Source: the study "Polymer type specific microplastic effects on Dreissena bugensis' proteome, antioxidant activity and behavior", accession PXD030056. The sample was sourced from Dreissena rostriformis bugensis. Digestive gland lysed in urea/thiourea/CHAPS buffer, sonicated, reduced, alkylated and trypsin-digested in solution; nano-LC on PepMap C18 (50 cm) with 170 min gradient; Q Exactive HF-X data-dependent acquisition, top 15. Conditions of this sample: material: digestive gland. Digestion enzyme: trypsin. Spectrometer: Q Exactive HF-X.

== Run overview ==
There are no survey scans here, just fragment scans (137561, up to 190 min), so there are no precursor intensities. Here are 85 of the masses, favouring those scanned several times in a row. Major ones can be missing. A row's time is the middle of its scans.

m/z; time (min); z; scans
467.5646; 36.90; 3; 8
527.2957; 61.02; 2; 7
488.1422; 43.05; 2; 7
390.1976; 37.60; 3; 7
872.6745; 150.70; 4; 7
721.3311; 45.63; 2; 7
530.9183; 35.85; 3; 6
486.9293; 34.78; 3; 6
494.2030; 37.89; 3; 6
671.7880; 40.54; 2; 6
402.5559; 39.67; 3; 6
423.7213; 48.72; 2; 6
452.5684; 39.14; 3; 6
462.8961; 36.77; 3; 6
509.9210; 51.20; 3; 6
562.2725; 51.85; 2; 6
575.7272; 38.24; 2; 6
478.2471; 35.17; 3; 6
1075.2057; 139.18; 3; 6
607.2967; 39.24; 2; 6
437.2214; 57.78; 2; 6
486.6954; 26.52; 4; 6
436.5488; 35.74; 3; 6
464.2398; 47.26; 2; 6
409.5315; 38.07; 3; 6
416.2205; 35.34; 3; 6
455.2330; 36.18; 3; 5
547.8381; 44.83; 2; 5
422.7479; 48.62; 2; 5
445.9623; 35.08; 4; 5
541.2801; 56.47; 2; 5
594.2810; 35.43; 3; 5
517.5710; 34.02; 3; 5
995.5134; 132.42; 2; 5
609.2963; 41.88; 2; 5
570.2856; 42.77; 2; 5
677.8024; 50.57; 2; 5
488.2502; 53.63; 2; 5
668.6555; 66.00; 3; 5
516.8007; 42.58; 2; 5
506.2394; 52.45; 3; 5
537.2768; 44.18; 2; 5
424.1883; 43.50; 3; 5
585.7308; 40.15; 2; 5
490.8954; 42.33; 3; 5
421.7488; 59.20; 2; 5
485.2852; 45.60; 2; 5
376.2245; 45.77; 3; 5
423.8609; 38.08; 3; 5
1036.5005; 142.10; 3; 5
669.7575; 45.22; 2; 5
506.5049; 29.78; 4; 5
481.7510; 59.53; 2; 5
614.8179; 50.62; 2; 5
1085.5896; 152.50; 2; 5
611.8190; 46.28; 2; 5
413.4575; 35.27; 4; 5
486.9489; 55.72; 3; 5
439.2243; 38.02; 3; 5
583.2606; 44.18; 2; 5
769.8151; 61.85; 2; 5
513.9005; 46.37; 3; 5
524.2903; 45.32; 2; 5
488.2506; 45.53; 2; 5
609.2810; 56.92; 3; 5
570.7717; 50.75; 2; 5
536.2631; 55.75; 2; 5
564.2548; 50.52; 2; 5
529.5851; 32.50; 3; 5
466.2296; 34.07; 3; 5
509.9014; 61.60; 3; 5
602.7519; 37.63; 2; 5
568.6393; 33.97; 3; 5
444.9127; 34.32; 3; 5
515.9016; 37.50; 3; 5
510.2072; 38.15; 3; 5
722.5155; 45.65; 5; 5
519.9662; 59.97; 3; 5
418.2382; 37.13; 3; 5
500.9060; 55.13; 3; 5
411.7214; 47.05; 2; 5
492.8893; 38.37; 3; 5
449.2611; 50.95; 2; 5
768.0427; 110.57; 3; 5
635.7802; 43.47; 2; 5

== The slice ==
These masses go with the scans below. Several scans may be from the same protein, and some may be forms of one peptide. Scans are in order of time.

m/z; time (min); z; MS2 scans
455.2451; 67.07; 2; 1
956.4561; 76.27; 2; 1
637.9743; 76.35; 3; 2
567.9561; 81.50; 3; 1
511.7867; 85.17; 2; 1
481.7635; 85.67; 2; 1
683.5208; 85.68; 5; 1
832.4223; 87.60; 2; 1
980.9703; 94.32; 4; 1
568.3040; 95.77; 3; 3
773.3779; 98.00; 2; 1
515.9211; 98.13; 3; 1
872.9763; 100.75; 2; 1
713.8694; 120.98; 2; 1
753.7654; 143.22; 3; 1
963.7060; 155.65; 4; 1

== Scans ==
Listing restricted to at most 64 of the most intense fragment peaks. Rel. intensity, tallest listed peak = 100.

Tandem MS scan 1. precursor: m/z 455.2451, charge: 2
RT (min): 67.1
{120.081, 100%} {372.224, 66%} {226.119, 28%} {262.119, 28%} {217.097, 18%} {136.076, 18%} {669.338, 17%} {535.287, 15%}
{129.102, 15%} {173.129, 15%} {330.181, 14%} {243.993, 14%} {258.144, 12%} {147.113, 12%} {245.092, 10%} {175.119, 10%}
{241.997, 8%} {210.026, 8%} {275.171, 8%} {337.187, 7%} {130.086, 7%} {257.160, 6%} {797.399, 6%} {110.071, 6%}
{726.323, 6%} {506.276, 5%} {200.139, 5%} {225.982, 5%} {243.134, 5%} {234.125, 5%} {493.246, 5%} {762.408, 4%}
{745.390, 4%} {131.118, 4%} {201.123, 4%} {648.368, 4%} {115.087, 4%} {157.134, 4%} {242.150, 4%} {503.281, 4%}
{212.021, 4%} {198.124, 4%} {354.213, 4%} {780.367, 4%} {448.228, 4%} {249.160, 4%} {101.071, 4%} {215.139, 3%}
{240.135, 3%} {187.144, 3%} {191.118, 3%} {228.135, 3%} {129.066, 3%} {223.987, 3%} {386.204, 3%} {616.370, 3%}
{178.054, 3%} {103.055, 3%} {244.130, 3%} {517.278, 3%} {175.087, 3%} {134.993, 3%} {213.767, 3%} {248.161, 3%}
Ranked matches: {"FNIYPQK": 0.99}
Peak identities: 147.113 -> y1 | 275.171 -> y2 | 372.224 -> y3 | 535.287 -> y4 | 648.368 -> y5 | 762.408 -> y6 | 262.119 -> b2 | 129.102 -> y1-H2O | 130.086 -> y1-NH3 | 257.160 -> y2-H2O | 258.144 -> y2-NH3 | 354.213 -> y3-H2O | 517.278 -> y4-H2O | 745.390 -> y6-NH3 | 245.092 -> b2-NH3 | 234.125 -> a2 | 198.124 -> PQ-CO internal | 200.139 -> NI-CO internal | 226.119 -> PQ internal | 228.135 -> NI internal | 101.071 -> imm Q | 120.081 -> imm F | 136.076 -> imm Y

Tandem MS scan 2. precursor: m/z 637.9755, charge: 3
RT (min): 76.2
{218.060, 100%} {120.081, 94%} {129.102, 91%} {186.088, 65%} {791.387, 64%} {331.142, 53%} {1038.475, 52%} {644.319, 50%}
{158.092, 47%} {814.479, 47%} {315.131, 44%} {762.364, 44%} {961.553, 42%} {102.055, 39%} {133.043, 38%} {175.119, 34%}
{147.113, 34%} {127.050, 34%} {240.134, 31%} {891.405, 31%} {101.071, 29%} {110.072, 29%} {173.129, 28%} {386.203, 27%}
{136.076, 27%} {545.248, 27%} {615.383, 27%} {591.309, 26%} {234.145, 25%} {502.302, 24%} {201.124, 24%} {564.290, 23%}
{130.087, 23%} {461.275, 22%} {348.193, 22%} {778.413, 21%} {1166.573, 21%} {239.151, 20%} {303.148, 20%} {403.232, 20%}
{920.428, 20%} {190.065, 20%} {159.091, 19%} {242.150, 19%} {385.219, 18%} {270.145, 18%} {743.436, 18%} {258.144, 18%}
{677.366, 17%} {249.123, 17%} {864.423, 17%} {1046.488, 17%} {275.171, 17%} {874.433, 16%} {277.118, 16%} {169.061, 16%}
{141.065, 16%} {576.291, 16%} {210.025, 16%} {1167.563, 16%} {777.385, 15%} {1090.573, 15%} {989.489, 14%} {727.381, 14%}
Ranked matches: {"C(cam)GISSIQKFEGEDLNSK": 0.99}
Peak identities: 147.113 -> y1 | 234.145 -> y2 | 348.193 -> y3 | 461.275 -> y4 | 576.291 -> y5 | 762.364 -> y7 | 891.405 -> y8 | 1038.475 -> y9 | 1166.573 -> y10 | 791.387 -> y14^2 | 218.060 -> b2 | 331.142 -> b3 | 874.433 -> b8 | 129.102 -> y1-H2O | 130.087 -> y1-NH3 | 133.043 -> a1 | 190.065 -> a2 | 303.148 -> a3 | 240.134 -> GIS-H2O internal | 258.144 -> GIS internal | 101.071 -> imm Q | 102.055 -> imm E | 120.081 -> imm F
Looks chimeric with: NAEFAQLVQQK (2+, m/z 638.34): 186.088 -> b2 | 275.171 -> y2 | 315.131 -> b3 | 403.232 -> y3 | 502.302 -> y4 | 615.383 -> y5 | 814.479 -> y7 | 961.553 -> y8

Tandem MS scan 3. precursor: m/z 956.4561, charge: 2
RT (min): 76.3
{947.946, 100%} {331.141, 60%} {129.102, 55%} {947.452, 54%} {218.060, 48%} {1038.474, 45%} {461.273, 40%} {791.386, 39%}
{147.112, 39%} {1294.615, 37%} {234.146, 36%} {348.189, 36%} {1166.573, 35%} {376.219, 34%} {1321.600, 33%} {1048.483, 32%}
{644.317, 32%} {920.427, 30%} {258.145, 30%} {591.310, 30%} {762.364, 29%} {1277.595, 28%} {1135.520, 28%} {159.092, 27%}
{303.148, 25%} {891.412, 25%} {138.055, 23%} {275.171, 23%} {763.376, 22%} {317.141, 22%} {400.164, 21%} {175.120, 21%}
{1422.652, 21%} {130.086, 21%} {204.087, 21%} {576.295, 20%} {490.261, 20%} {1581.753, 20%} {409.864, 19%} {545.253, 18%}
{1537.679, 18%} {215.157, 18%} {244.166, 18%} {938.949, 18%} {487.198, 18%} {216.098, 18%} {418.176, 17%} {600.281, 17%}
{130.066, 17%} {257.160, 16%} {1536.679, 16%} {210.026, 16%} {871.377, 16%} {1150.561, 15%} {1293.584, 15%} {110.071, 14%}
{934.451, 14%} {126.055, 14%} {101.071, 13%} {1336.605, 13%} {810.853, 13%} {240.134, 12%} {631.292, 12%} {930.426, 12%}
Same neutral mass as scan 2, at another charge and at about the same time. Recurring here: scan 2's y3, y4, y5, y7, y8, y9, y10 and y14^2.
Ranked matches: {"C(cam)GISSIQKFEGEDLNSK": 0.99}
Peak identities: 147.112 -> y1 | 234.146 -> y2 | 348.189 -> y3 | 461.273 -> y4 | 576.295 -> y5 | 762.364 -> y7 | 891.412 -> y8 | 1038.474 -> y9 | 1166.573 -> y10 | 1294.615 -> y11 | 1581.753 -> y14 | 791.386 -> y14^2 | 218.060 -> b2 | 331.141 -> b3 | 418.176 -> b4 | 1150.561 -> b10 | 1336.605 -> b12 | 129.102 -> y1-H2O | 130.086 -> y1-NH3 | 1277.595 -> y11-NH3 | 400.164 -> b4-H2O | 487.198 -> b5-H2O | 600.281 -> b6-H2O | 303.148 -> a3 | 947.452 -> precursor-H2O^2 | 947.946 -> precursor-NH3^2 | 240.134 -> GIS-H2O internal | 257.160 -> QK internal | 258.145 -> GIS internal | 101.071 -> imm Q

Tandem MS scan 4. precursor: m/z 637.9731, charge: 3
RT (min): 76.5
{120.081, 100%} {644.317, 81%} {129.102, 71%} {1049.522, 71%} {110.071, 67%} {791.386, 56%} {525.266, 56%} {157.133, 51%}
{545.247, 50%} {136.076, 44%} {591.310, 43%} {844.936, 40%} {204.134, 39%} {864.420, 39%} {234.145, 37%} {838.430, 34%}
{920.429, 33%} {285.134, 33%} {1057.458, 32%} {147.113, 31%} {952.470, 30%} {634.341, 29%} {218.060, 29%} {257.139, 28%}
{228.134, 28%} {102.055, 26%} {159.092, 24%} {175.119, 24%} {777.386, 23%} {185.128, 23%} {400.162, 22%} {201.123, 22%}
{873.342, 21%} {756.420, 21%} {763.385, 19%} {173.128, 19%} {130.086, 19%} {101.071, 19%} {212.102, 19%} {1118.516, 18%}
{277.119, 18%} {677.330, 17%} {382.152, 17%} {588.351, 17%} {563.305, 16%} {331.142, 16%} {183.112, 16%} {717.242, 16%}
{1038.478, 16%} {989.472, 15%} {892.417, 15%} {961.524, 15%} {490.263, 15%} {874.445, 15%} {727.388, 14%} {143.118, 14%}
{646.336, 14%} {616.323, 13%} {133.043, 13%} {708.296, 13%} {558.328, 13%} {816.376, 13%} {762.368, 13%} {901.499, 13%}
Same neutral mass as scan 3, at another charge and at about the same time. Shared peaks include scan 3's b2, b3, y1, y2, y7, y9 and y14^2.
Ranked matches: {"C(cam)GISSIQKFEGEDLNSK": 0.90}
Peak identities: 147.113 -> y1 | 234.145 -> y2 | 762.368 -> y7 | 1038.478 -> y9 | 791.386 -> y14^2 | 218.060 -> b2 | 331.142 -> b3 | 874.445 -> b8 | 129.102 -> y1-H2O | 130.086 -> y1-NH3 | 400.162 -> b4-H2O | 133.043 -> a1 | 101.071 -> imm Q | 102.055 -> imm E | 120.081 -> imm F

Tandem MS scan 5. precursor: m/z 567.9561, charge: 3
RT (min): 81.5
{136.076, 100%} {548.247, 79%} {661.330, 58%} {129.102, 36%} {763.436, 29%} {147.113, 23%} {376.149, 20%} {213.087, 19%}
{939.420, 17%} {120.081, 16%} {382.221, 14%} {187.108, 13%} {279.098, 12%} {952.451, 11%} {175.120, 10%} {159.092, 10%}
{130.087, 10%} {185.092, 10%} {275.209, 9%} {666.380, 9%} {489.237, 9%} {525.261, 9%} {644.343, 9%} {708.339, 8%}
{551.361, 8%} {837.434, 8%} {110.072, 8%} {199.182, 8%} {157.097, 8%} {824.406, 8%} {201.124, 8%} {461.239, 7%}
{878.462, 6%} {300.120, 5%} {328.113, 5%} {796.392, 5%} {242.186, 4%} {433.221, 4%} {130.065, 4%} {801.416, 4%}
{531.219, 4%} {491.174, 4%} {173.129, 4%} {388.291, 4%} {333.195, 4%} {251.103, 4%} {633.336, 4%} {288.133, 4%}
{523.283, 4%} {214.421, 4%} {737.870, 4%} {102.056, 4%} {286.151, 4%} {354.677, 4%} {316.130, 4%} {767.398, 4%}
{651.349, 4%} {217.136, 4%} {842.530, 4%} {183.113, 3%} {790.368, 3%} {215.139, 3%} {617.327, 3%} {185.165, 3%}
Ranked matches: {"REFDLYDPDYLKK": 0.99}
Peak identities: 147.113 -> y1 | 275.209 -> y2 | 388.291 -> y3 | 551.361 -> y4 | 666.380 -> y5 | 763.436 -> y6 | 382.221 -> y6^2 | 878.462 -> y7 | 286.151 -> b2 | 433.221 -> b3 | 548.247 -> b4 | 661.330 -> b5 | 939.420 -> b7 | 129.102 -> y1-H2O | 130.087 -> y1-NH3 | 531.219 -> b4-NH3 | 633.336 -> a5 | 185.092 -> DP-CO internal | 213.087 -> DP internal | 242.186 -> LK internal | 251.103 -> YD-CO internal | 279.098 -> YD internal | 328.113 -> DPD internal | 376.149 -> YDP internal | 489.237 -> LYDP internal | 491.174 -> YDPD internal | 617.327 -> PDYLK internal | 102.056 -> imm E | 120.081 -> imm F | 136.076 -> imm Y

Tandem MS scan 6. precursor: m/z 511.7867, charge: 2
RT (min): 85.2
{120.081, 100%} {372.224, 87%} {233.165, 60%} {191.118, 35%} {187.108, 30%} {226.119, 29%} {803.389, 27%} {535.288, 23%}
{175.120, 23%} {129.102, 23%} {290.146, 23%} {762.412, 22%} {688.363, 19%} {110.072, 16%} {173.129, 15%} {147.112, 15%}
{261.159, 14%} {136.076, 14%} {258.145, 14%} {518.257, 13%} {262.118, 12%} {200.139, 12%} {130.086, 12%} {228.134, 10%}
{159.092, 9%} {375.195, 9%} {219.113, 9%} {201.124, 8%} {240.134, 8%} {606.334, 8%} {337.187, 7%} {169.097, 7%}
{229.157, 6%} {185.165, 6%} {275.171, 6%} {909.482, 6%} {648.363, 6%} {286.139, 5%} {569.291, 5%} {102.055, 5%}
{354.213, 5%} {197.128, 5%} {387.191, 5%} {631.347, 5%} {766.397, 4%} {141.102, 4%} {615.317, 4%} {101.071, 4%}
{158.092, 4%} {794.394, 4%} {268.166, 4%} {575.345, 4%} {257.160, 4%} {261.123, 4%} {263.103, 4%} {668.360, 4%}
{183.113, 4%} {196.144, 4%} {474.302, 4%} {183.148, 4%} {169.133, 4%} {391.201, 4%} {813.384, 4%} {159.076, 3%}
Against scan 1, this peptide measures about 113.08 Da heavier. Shared peaks include scan 1's y1, y2, y3, y4 and y6.
Ranked matches: {"LFNIYPQK": 0.99}
Peak identities: 147.112 -> y1 | 275.171 -> y2 | 372.224 -> y3 | 535.288 -> y4 | 762.412 -> y6 | 909.482 -> y7 | 261.159 -> b2 | 129.102 -> y1-H2O | 130.086 -> y1-NH3 | 257.160 -> y2-H2O | 258.145 -> y2-NH3 | 354.213 -> y3-H2O | 518.257 -> y4-NH3 | 631.347 -> y5-NH3 | 233.165 -> a2 | 200.139 -> NI-CO internal | 226.119 -> PQ internal | 228.134 -> NI internal | 261.123 -> YP internal | 262.118 -> FN internal | 101.071 -> imm Q | 120.081 -> imm F | 136.076 -> imm Y

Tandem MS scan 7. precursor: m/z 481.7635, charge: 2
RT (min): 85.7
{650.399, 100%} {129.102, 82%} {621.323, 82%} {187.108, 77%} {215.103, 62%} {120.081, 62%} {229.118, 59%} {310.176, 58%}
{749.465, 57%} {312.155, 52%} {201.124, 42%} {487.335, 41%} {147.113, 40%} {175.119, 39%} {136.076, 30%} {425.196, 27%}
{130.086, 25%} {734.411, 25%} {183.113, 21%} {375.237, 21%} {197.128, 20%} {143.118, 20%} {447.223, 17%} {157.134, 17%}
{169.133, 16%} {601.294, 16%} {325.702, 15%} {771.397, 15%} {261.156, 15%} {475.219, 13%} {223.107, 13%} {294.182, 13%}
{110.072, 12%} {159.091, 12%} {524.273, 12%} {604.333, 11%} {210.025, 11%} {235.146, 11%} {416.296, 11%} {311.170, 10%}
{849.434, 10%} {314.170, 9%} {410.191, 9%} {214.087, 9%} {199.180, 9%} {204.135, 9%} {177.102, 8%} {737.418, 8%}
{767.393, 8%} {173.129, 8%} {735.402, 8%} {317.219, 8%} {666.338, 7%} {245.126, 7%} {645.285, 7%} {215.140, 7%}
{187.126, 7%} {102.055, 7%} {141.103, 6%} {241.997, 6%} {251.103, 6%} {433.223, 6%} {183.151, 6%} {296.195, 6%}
Ranked matches: {"LDLPVDYK": 0.99}
Peak identities: 147.113 -> y1 | 310.176 -> y2 | 524.273 -> y4 | 621.323 -> y5 | 311.170 -> y5^2 | 734.411 -> y6 | 849.434 -> y7 | 229.118 -> b2 | 129.102 -> y1-H2O | 130.086 -> y1-NH3 | 201.124 -> a2 | 312.155 -> PVD internal | 475.219 -> PVDY internal | 136.076 -> imm Y

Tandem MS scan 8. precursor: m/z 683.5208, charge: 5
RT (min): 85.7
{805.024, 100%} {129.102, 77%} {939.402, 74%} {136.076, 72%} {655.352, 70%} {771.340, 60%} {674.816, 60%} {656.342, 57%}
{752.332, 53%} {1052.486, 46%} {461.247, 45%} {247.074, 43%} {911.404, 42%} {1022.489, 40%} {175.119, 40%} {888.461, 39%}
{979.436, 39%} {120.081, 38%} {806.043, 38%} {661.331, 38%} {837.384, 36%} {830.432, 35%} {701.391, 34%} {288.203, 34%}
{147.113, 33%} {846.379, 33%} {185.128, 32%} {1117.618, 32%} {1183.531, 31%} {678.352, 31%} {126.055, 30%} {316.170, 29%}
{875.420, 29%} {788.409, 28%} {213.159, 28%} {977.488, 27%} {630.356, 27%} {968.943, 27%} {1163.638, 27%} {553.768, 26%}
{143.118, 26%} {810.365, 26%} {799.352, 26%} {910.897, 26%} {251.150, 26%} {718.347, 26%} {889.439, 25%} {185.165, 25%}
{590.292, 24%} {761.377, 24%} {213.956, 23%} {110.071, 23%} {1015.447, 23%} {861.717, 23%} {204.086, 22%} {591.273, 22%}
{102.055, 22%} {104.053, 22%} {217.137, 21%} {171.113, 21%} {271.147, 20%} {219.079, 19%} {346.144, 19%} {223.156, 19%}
Ranked matches: {"SKEMIELGITGPEAHEM(ox)C(cam)RPEEVEGEAVNR": 0.90}
Peak identities: 175.119 -> y1 | 846.379 -> y14^2 | 910.897 -> y15^2 | 979.436 -> y16^2 | 752.332 -> y19^3 | 771.340 -> y20^3 | 805.024 -> y21^3 | 861.717 -> y23^3 | 718.347 -> b6 | 888.461 -> b8 | 1015.447 -> b18^2 | 837.384 -> y14-H2O^2 | 788.409 -> b15-H2O^2 | 102.055 -> imm E | 104.053 -> imm M | 110.071 -> imm H | 911.404 -> y15^2+i

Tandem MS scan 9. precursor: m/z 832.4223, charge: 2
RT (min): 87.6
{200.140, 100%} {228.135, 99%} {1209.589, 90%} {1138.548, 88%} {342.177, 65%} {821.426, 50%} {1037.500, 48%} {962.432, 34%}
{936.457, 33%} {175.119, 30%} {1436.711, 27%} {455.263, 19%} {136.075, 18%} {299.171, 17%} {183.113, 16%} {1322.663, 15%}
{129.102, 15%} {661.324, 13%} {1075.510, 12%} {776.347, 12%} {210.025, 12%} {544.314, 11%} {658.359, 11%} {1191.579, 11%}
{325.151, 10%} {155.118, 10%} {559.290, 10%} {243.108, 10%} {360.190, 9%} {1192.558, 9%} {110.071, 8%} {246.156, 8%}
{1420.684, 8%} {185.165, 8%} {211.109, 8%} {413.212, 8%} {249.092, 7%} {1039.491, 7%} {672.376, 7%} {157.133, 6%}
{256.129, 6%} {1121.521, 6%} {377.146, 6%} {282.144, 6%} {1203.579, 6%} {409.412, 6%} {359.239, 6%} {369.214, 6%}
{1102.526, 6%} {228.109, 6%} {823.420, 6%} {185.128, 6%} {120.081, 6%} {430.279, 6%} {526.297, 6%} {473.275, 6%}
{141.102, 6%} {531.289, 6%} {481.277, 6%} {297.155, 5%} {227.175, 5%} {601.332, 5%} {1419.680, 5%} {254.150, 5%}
Ranked matches: {"NINLATTDYNNALAR": 0.99}
Peak identities: 175.119 -> y1 | 246.156 -> y2 | 359.239 -> y3 | 430.279 -> y4 | 544.314 -> y5 | 658.359 -> y6 | 821.426 -> y7 | 936.457 -> y8 | 1037.500 -> y9 | 1138.548 -> y10 | 1209.589 -> y11 | 1322.663 -> y12 | 1436.711 -> y13 | 228.135 -> b2 | 342.177 -> b3 | 455.263 -> b4 | 526.297 -> b5 | 1121.521 -> y10-NH3 | 1191.579 -> y11-H2O | 1192.558 -> y11-NH3 | 1419.680 -> y13-NH3 | 211.109 -> b2-NH3 | 325.151 -> b3-NH3 | 1102.526 -> b10-H2O | 200.140 -> a2 | 823.420 -> precursor-H2O^2 | 157.133 -> LA-CO internal | 185.128 -> LA internal | 299.171 -> NLA internal | 413.212 -> NNAL internal | 136.075 -> imm Y | 1420.684 -> y13-NH3+i

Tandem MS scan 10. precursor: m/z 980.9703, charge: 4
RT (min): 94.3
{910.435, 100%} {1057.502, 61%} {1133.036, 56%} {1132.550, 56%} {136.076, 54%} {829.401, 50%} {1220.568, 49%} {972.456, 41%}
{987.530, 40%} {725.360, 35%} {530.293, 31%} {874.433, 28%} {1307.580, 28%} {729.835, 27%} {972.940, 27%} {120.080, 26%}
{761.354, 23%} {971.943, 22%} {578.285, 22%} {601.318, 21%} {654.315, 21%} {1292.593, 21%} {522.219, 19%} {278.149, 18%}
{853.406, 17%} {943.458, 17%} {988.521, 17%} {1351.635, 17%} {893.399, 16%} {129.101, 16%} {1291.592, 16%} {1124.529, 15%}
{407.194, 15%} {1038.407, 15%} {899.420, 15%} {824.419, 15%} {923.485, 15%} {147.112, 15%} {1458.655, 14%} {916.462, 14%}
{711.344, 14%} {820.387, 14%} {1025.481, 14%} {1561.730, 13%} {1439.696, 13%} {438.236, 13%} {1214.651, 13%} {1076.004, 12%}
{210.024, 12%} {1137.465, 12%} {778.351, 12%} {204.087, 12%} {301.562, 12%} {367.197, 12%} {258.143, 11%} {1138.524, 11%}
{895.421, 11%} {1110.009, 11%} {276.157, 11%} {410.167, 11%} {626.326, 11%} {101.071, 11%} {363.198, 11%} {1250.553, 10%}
Ranked matches: {"LAQEQTSHKDYLDKEVYTNPPTAAYFGQFNTSTR": 0.90}
Peak identities: 363.198 -> y3 | 578.285 -> y5 | 725.360 -> y6 | 853.406 -> y7 | 910.435 -> y8 | 1057.502 -> y9 | 1220.568 -> y10 | 1291.592 -> y11 | 895.421 -> b8 | 1138.524 -> b10 | 829.401 -> b14^2 | 943.458 -> b16^2 | 1132.550 -> b19^2 | 893.399 -> y8-NH3 | 820.387 -> y15-H2O^2 | 654.315 -> b6-NH3 | 258.143 -> KE internal | 367.197 -> PPTA internal | 407.194 -> KDY internal | 438.236 -> PPTAA internal | 101.071 -> imm Q | 120.080 -> imm F | 136.076 -> imm Y | 1292.593 -> y11+i

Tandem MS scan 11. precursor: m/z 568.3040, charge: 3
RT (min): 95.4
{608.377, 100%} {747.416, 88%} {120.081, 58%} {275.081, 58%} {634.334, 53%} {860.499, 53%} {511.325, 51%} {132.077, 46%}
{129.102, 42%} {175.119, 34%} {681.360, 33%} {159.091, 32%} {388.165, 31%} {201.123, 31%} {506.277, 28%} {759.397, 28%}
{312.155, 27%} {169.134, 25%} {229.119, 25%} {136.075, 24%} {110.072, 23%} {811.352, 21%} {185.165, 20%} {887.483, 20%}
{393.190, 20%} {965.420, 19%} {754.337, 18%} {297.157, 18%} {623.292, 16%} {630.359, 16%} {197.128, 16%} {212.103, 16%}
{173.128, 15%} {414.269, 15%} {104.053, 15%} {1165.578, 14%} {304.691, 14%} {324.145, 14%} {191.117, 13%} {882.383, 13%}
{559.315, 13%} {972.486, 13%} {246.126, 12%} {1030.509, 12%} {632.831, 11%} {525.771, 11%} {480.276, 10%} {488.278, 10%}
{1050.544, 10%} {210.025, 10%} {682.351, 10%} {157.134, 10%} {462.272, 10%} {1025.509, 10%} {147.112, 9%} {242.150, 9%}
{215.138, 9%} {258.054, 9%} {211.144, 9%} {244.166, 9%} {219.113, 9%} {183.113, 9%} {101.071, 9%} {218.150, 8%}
Compared with scan 7, the neutral mass is about 740.38 Da heavier. The peaks in common include that scan's b2. Shifted by that mass, divided by the ion's charge: that scan's y1 to 887.483 (y8 here), y2 to 1050.544 (y9 here), y5^2 to 681.360 (y12^2 here).
Ranked matches: {"LDLPVDYKEAAAIER": 0.99}
Peak identities: 175.119 -> y1 | 488.278 -> y4 | 559.315 -> y5 | 630.359 -> y6 | 759.397 -> y7 | 887.483 -> y8 | 1050.544 -> y9 | 1165.578 -> y10 | 632.831 -> y11^2 | 681.360 -> y12^2 | 229.119 -> b2 | 201.123 -> a2 | 136.075 -> imm Y

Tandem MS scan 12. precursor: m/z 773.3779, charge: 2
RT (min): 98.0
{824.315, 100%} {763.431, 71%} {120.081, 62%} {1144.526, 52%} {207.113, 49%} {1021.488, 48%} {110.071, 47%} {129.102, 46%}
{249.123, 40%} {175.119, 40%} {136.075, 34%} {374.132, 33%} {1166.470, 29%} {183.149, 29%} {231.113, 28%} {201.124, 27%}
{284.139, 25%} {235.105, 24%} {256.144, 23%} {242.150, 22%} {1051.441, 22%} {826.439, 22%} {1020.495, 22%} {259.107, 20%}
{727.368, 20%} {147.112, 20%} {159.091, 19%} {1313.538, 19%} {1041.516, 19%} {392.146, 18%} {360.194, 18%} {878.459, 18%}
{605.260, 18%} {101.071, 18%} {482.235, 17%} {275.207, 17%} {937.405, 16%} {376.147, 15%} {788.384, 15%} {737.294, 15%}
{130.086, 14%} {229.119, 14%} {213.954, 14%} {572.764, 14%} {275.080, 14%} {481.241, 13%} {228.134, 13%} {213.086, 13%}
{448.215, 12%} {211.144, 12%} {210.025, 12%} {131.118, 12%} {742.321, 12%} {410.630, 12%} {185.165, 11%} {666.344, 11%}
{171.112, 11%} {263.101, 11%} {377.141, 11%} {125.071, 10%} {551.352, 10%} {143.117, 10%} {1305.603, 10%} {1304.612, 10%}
Relative to scan 5, the neutral mass is about 156.11 Da lighter. Recurring here: scan 5's y1, y2, y4, y6 and y7. Moved by the same mass: that scan's b4 to 392.146 (b3 here).
Ranked matches: {"EFDLYDPDYLKK": 0.99}
Peak identities: 147.112 -> y1 | 275.207 -> y2 | 551.352 -> y4 | 763.431 -> y6 | 878.459 -> y7 | 1041.516 -> y8 | 392.146 -> b3 | 129.102 -> y1-H2O | 130.086 -> y1-NH3 | 259.107 -> b2-H2O | 374.132 -> b3-H2O | 249.123 -> a2 | 376.147 -> YDP internal | 120.081 -> imm F | 136.075 -> imm Y

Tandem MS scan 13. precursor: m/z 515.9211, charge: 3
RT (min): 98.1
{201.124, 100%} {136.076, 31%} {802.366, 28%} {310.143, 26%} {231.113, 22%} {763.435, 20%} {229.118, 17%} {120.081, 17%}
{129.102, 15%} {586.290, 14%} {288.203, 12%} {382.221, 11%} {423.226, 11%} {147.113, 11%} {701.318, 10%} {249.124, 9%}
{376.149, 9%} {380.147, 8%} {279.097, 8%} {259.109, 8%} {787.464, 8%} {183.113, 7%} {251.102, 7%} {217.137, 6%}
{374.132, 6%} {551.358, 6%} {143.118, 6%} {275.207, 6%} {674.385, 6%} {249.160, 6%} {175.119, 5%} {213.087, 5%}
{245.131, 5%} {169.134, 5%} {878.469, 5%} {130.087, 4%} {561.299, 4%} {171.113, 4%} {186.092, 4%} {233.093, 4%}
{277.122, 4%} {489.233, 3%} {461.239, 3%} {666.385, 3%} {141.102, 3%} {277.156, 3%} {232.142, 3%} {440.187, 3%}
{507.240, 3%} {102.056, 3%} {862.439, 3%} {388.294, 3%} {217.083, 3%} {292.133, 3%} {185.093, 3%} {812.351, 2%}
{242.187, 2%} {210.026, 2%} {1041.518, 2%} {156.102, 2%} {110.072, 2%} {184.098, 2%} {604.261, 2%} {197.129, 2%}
The same neutral mass as scan 12, in a different charge state and at about the same time. The peaks in common include scan 12's y1, y2, y4, y6, y7 and y8.
Ranked matches: {"EFDLYDPDYLKK": 0.99}
Peak identities: 147.113 -> y1 | 275.207 -> y2 | 388.294 -> y3 | 551.358 -> y4 | 666.385 -> y5 | 763.435 -> y6 | 382.221 -> y6^2 | 878.469 -> y7 | 1041.518 -> y8 | 277.122 -> b2 | 129.102 -> y1-H2O | 130.087 -> y1-NH3 | 259.109 -> b2-H2O | 374.132 -> b3-H2O | 102.056 -> a1 | 249.124 -> a2 | 376.149 -> YDP internal | 489.233 -> LYDP internal | 120.081 -> imm F | 136.076 -> imm Y

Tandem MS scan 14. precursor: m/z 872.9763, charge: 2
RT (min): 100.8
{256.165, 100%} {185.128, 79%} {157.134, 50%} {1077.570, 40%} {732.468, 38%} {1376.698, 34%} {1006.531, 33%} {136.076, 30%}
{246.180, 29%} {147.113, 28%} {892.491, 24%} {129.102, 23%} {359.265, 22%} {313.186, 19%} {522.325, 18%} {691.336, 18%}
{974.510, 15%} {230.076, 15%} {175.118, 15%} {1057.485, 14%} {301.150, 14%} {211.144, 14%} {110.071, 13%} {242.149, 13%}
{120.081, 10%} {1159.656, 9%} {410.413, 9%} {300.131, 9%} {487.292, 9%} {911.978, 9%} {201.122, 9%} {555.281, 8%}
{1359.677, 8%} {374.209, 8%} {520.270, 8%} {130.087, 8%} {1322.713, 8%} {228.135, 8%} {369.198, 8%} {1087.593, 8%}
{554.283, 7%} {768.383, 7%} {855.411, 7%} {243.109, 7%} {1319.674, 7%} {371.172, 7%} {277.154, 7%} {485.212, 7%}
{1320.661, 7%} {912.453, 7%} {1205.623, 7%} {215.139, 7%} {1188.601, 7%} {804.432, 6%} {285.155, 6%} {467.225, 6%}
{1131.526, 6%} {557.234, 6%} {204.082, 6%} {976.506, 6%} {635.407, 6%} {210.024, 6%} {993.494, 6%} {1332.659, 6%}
Ranked matches: {"AIAIGNQANC(pam)PVYIVK": 0.70}
Peak identities: 147.113 -> y1 | 246.180 -> y2 | 359.265 -> y3 | 522.325 -> y4 | 892.491 -> y7 | 1006.531 -> y8 | 1077.570 -> y9 | 1205.623 -> y10 | 1319.674 -> y11 | 1376.698 -> y12 | 185.128 -> b2 | 256.165 -> b3 | 129.102 -> y1-H2O | 130.087 -> y1-NH3 | 1188.601 -> y10-NH3 | 1359.677 -> y12-NH3 | 157.134 -> a2 | 242.149 -> AIG internal | 243.109 -> NQ internal | 277.154 -> YI internal | 285.155 -> IGN internal | 300.131 -> GNQ internal | 371.172 -> C(pam)PV internal | 485.212 -> NC(pam)PV internal | 136.076 -> imm Y

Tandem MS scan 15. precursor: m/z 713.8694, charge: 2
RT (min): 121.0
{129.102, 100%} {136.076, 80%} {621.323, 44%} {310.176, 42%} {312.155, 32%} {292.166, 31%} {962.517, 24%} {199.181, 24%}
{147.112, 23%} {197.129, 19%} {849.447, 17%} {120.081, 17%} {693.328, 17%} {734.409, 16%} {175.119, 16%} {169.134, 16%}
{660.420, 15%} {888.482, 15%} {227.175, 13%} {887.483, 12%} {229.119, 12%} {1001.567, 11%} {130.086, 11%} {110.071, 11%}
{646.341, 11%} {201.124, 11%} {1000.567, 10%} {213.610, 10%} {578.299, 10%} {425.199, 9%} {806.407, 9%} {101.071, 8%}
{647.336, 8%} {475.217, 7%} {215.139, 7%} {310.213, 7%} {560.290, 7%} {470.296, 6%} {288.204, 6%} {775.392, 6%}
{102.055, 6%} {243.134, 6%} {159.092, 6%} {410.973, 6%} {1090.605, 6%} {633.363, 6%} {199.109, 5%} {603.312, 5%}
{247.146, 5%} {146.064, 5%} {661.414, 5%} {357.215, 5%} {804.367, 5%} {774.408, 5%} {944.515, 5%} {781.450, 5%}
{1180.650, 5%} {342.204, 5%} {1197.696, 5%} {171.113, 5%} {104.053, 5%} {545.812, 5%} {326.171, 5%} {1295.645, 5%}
Relative to scan 7, the neutral mass is about 464.21 Da heavier. Recurring here: that scan's y1, y2, y5, y6 and y7. Shifted by that mass: that scan's b2 to 693.328 (b5 here).
Ranked matches: {"(ac)-MYKLDLPVDYK": 0.99}
Peak identities: 147.112 -> y1 | 310.176 -> y2 | 425.199 -> y3 | 621.323 -> y5 | 734.409 -> y6 | 849.447 -> y7 | 962.517 -> y8 | 1090.605 -> y9 | 545.812 -> y9^2 | 578.299 -> b4 | 693.328 -> b5 | 806.407 -> b6 | 129.102 -> y1-H2O | 130.086 -> y1-NH3 | 292.166 -> y2-H2O | 603.312 -> y5-H2O | 944.515 -> y8-H2O | 560.290 -> b4-H2O | 146.064 -> a1 | 310.213 -> LPV internal | 312.155 -> PVD internal | 326.171 -> DLP internal | 342.204 -> LDL internal | 357.215 -> KLD internal | 470.296 -> KLDL internal | 475.217 -> PVDY internal | 104.053 -> imm M | 136.076 -> imm Y

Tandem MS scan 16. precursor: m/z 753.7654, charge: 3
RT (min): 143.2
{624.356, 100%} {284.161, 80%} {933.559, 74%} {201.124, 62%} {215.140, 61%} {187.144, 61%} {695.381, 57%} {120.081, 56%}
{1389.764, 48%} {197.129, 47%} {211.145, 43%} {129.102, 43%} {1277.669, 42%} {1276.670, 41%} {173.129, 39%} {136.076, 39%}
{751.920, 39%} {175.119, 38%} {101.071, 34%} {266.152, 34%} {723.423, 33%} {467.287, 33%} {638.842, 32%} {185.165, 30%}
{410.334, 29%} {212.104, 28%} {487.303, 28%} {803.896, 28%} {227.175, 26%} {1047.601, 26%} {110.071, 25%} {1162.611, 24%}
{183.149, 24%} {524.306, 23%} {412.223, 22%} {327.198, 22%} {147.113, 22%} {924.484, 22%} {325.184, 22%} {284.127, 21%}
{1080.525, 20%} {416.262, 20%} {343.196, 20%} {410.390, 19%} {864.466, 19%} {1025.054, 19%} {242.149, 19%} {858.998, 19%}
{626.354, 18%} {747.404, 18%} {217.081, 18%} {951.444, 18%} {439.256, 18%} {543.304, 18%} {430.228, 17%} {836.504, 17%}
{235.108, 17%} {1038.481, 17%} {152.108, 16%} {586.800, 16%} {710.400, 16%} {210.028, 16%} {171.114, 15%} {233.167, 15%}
Ranked matches: {"LTSLQTLILNDNPLVHAQLR": 0.99}
Peak identities: 175.119 -> y1 | 416.262 -> y3 | 487.303 -> y4 | 624.356 -> y5 | 723.423 -> y6 | 836.504 -> y7 | 933.559 -> y8 | 467.287 -> y8^2 | 1047.601 -> y9 | 524.306 -> y9^2 | 1162.611 -> y10 | 1276.670 -> y11 | 638.842 -> y11^2 | 1389.764 -> y12 | 695.381 -> y12^2 | 751.920 -> y13^2 | 858.998 -> y15^2 | 215.140 -> b2 | 543.304 -> b5 | 197.129 -> b2-H2O | 284.161 -> b3-H2O | 626.354 -> b6-H2O | 187.144 -> a2 | 173.129 -> SL-CO internal | 183.149 -> PL-CO internal | 201.124 -> SL internal | 211.145 -> PL internal | 212.104 -> NP internal | 227.175 -> LI internal | 242.149 -> LQ internal | 325.184 -> NPL internal | 343.196 -> LQT internal | 430.228 -> TSLQ internal | 101.071 -> imm Q | 110.071 -> imm H | 1277.669 -> y11+i

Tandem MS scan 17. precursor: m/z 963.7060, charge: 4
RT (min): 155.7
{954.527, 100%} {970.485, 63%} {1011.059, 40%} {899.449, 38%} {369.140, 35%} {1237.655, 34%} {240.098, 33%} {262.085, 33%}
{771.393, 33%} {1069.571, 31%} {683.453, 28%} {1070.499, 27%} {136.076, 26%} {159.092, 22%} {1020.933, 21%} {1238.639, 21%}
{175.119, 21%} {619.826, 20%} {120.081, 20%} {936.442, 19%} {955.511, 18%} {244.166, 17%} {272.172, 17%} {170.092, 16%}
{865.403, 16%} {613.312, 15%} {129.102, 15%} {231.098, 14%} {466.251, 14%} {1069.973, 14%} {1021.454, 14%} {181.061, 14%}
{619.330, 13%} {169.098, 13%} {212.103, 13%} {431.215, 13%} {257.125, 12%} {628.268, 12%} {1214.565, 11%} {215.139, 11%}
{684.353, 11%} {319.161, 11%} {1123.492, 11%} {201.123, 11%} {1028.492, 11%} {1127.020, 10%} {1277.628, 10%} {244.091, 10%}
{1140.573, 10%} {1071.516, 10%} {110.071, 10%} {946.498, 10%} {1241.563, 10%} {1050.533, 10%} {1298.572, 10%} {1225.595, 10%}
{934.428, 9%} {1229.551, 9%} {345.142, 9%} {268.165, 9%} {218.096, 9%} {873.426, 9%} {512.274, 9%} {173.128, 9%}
Ranked matches: {"QQELDDNMTEIANHVFGDVLTENPAVAQSAFGPHR as its M+1 isotope": 0.50, "QQELDDN(deam)MTEIANHVFGDVLTENPAVAQSAFGPHR": 0.15, "QQELDDNMTEIAN(deam)HVFGDVLTENPAVAQSAFGPHR": 0.10, "QQELDDNMTEIANHVFGDVLTEN(deam)PAVAQSAFGPHR": 0.10}
The extra dalton could be deamidation or an isotope peak.
Peak identities under the best match: 175.119 -> y1 | 466.251 -> y4 | 613.312 -> y5 | 684.353 -> y6 | 771.393 -> y7 | 899.449 -> y8 | 970.485 -> y9 | 1069.571 -> y10 | 1140.573 -> y11 | 1237.655 -> y12 | 619.330 -> y12^2 | 257.125 -> b2 | 240.098 -> b2-NH3 | 369.140 -> b3-NH3 | 934.428 -> b16-H2O^2 | 1020.933 -> b18-NH3^2 | 1069.973 -> b19-H2O^2 | 1127.020 -> b20-NH3^2 | 1241.563 -> b22-H2O^2 | 1298.572 -> b23-H2O^2 | 268.165 -> PAV internal | 345.142 -> TEN internal | 110.071 -> imm H | 120.081 -> imm F

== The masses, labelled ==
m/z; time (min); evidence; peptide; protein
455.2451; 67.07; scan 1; FNIYPQK; dihydropyrimidinase (A0A9D4MVN4)
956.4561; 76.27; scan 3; C(cam)GISSIQKFEGEDLNSK; RIB43A-like with coiled-coils protein 2 (A0A9D4JTF4)
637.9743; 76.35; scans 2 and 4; C(cam)GISSIQKFEGEDLNSK; RIB43A-like with coiled-coils protein 2 (A0A9D4JTF4)
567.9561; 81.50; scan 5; REFDLYDPDYLKK; RIB43A-like with coiled-coils protein 2 (A0A9D4JTF4)
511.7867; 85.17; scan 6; LFNIYPQK; dihydropyrimidinase (A0A9D4MVN4)
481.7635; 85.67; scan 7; LDLPVDYK; RIB43A-like with coiled-coils protein 2 (A0A9D4JTF4)
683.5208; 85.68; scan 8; SKEMIELGITGPEAHEM(ox)C(cam)RPEEVEGEAVNR; dihydropyrimidinase (A0A9D4MVN4)
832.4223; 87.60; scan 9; NINLATTDYNNALAR; RIB43A-like with coiled-coils protein 2 (A0A9D4JTF4)
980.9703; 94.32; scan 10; LAQEQTSHKDYLDKEVYTNPPTAAYFGQFNTSTR; RIB43A-like with coiled-coils protein 2 (A0A9D4JTF4)
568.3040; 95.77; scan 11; LDLPVDYKEAAAIER; RIB43A-like with coiled-coils protein 2 (A0A9D4JTF4)
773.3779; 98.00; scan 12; EFDLYDPDYLKK; RIB43A-like with coiled-coils protein 2 (A0A9D4JTF4)
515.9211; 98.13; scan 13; EFDLYDPDYLKK; RIB43A-like with coiled-coils protein 2 (A0A9D4JTF4)
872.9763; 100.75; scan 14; AIAIGNQANC(pam)PVYIVK (uncertain); dihydropyrimidinase (A0A9D4MVN4), if the peptide is right
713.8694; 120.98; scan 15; (ac)-MYKLDLPVDYK; RIB43A-like with coiled-coils protein 2 (A0A9D4JTF4)
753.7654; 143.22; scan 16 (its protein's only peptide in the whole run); LTSLQTLILNDNPLVHAQLR; Uncharacterized protein (A0A9D4RLL0) (rests on one peptide)
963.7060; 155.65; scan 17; QQELDDNMTEIANHVFGDVLTENPAVAQSAFGPHR as its M+1 isotope (uncertain); RIB43A-like with coiled-coils protein 2 (A0A9D4JTF4)

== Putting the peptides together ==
- Scans 1, 6 and 8: 3 peptides of dihydropyrimidinase (DPMN_006551, A0A9D4MVN4, Dreissena polymorpha). These scans cover residues 199-228 and 381-388 of its 574 residues. Scan 14 may belong here too.
- Scans 2, 3, 4, 5, 7, 9, 10, 11, 12, 13, 15 and 17: 9 peptides of RIB43A-like with coiled-coils protein 2 (DPMN_121752, A0A9D4JTF4, Dreissena polymorpha). These scans cover residues 1-18, 109-121, 134-150, 209-223, 234-268 and 346-379 of its 379 residues.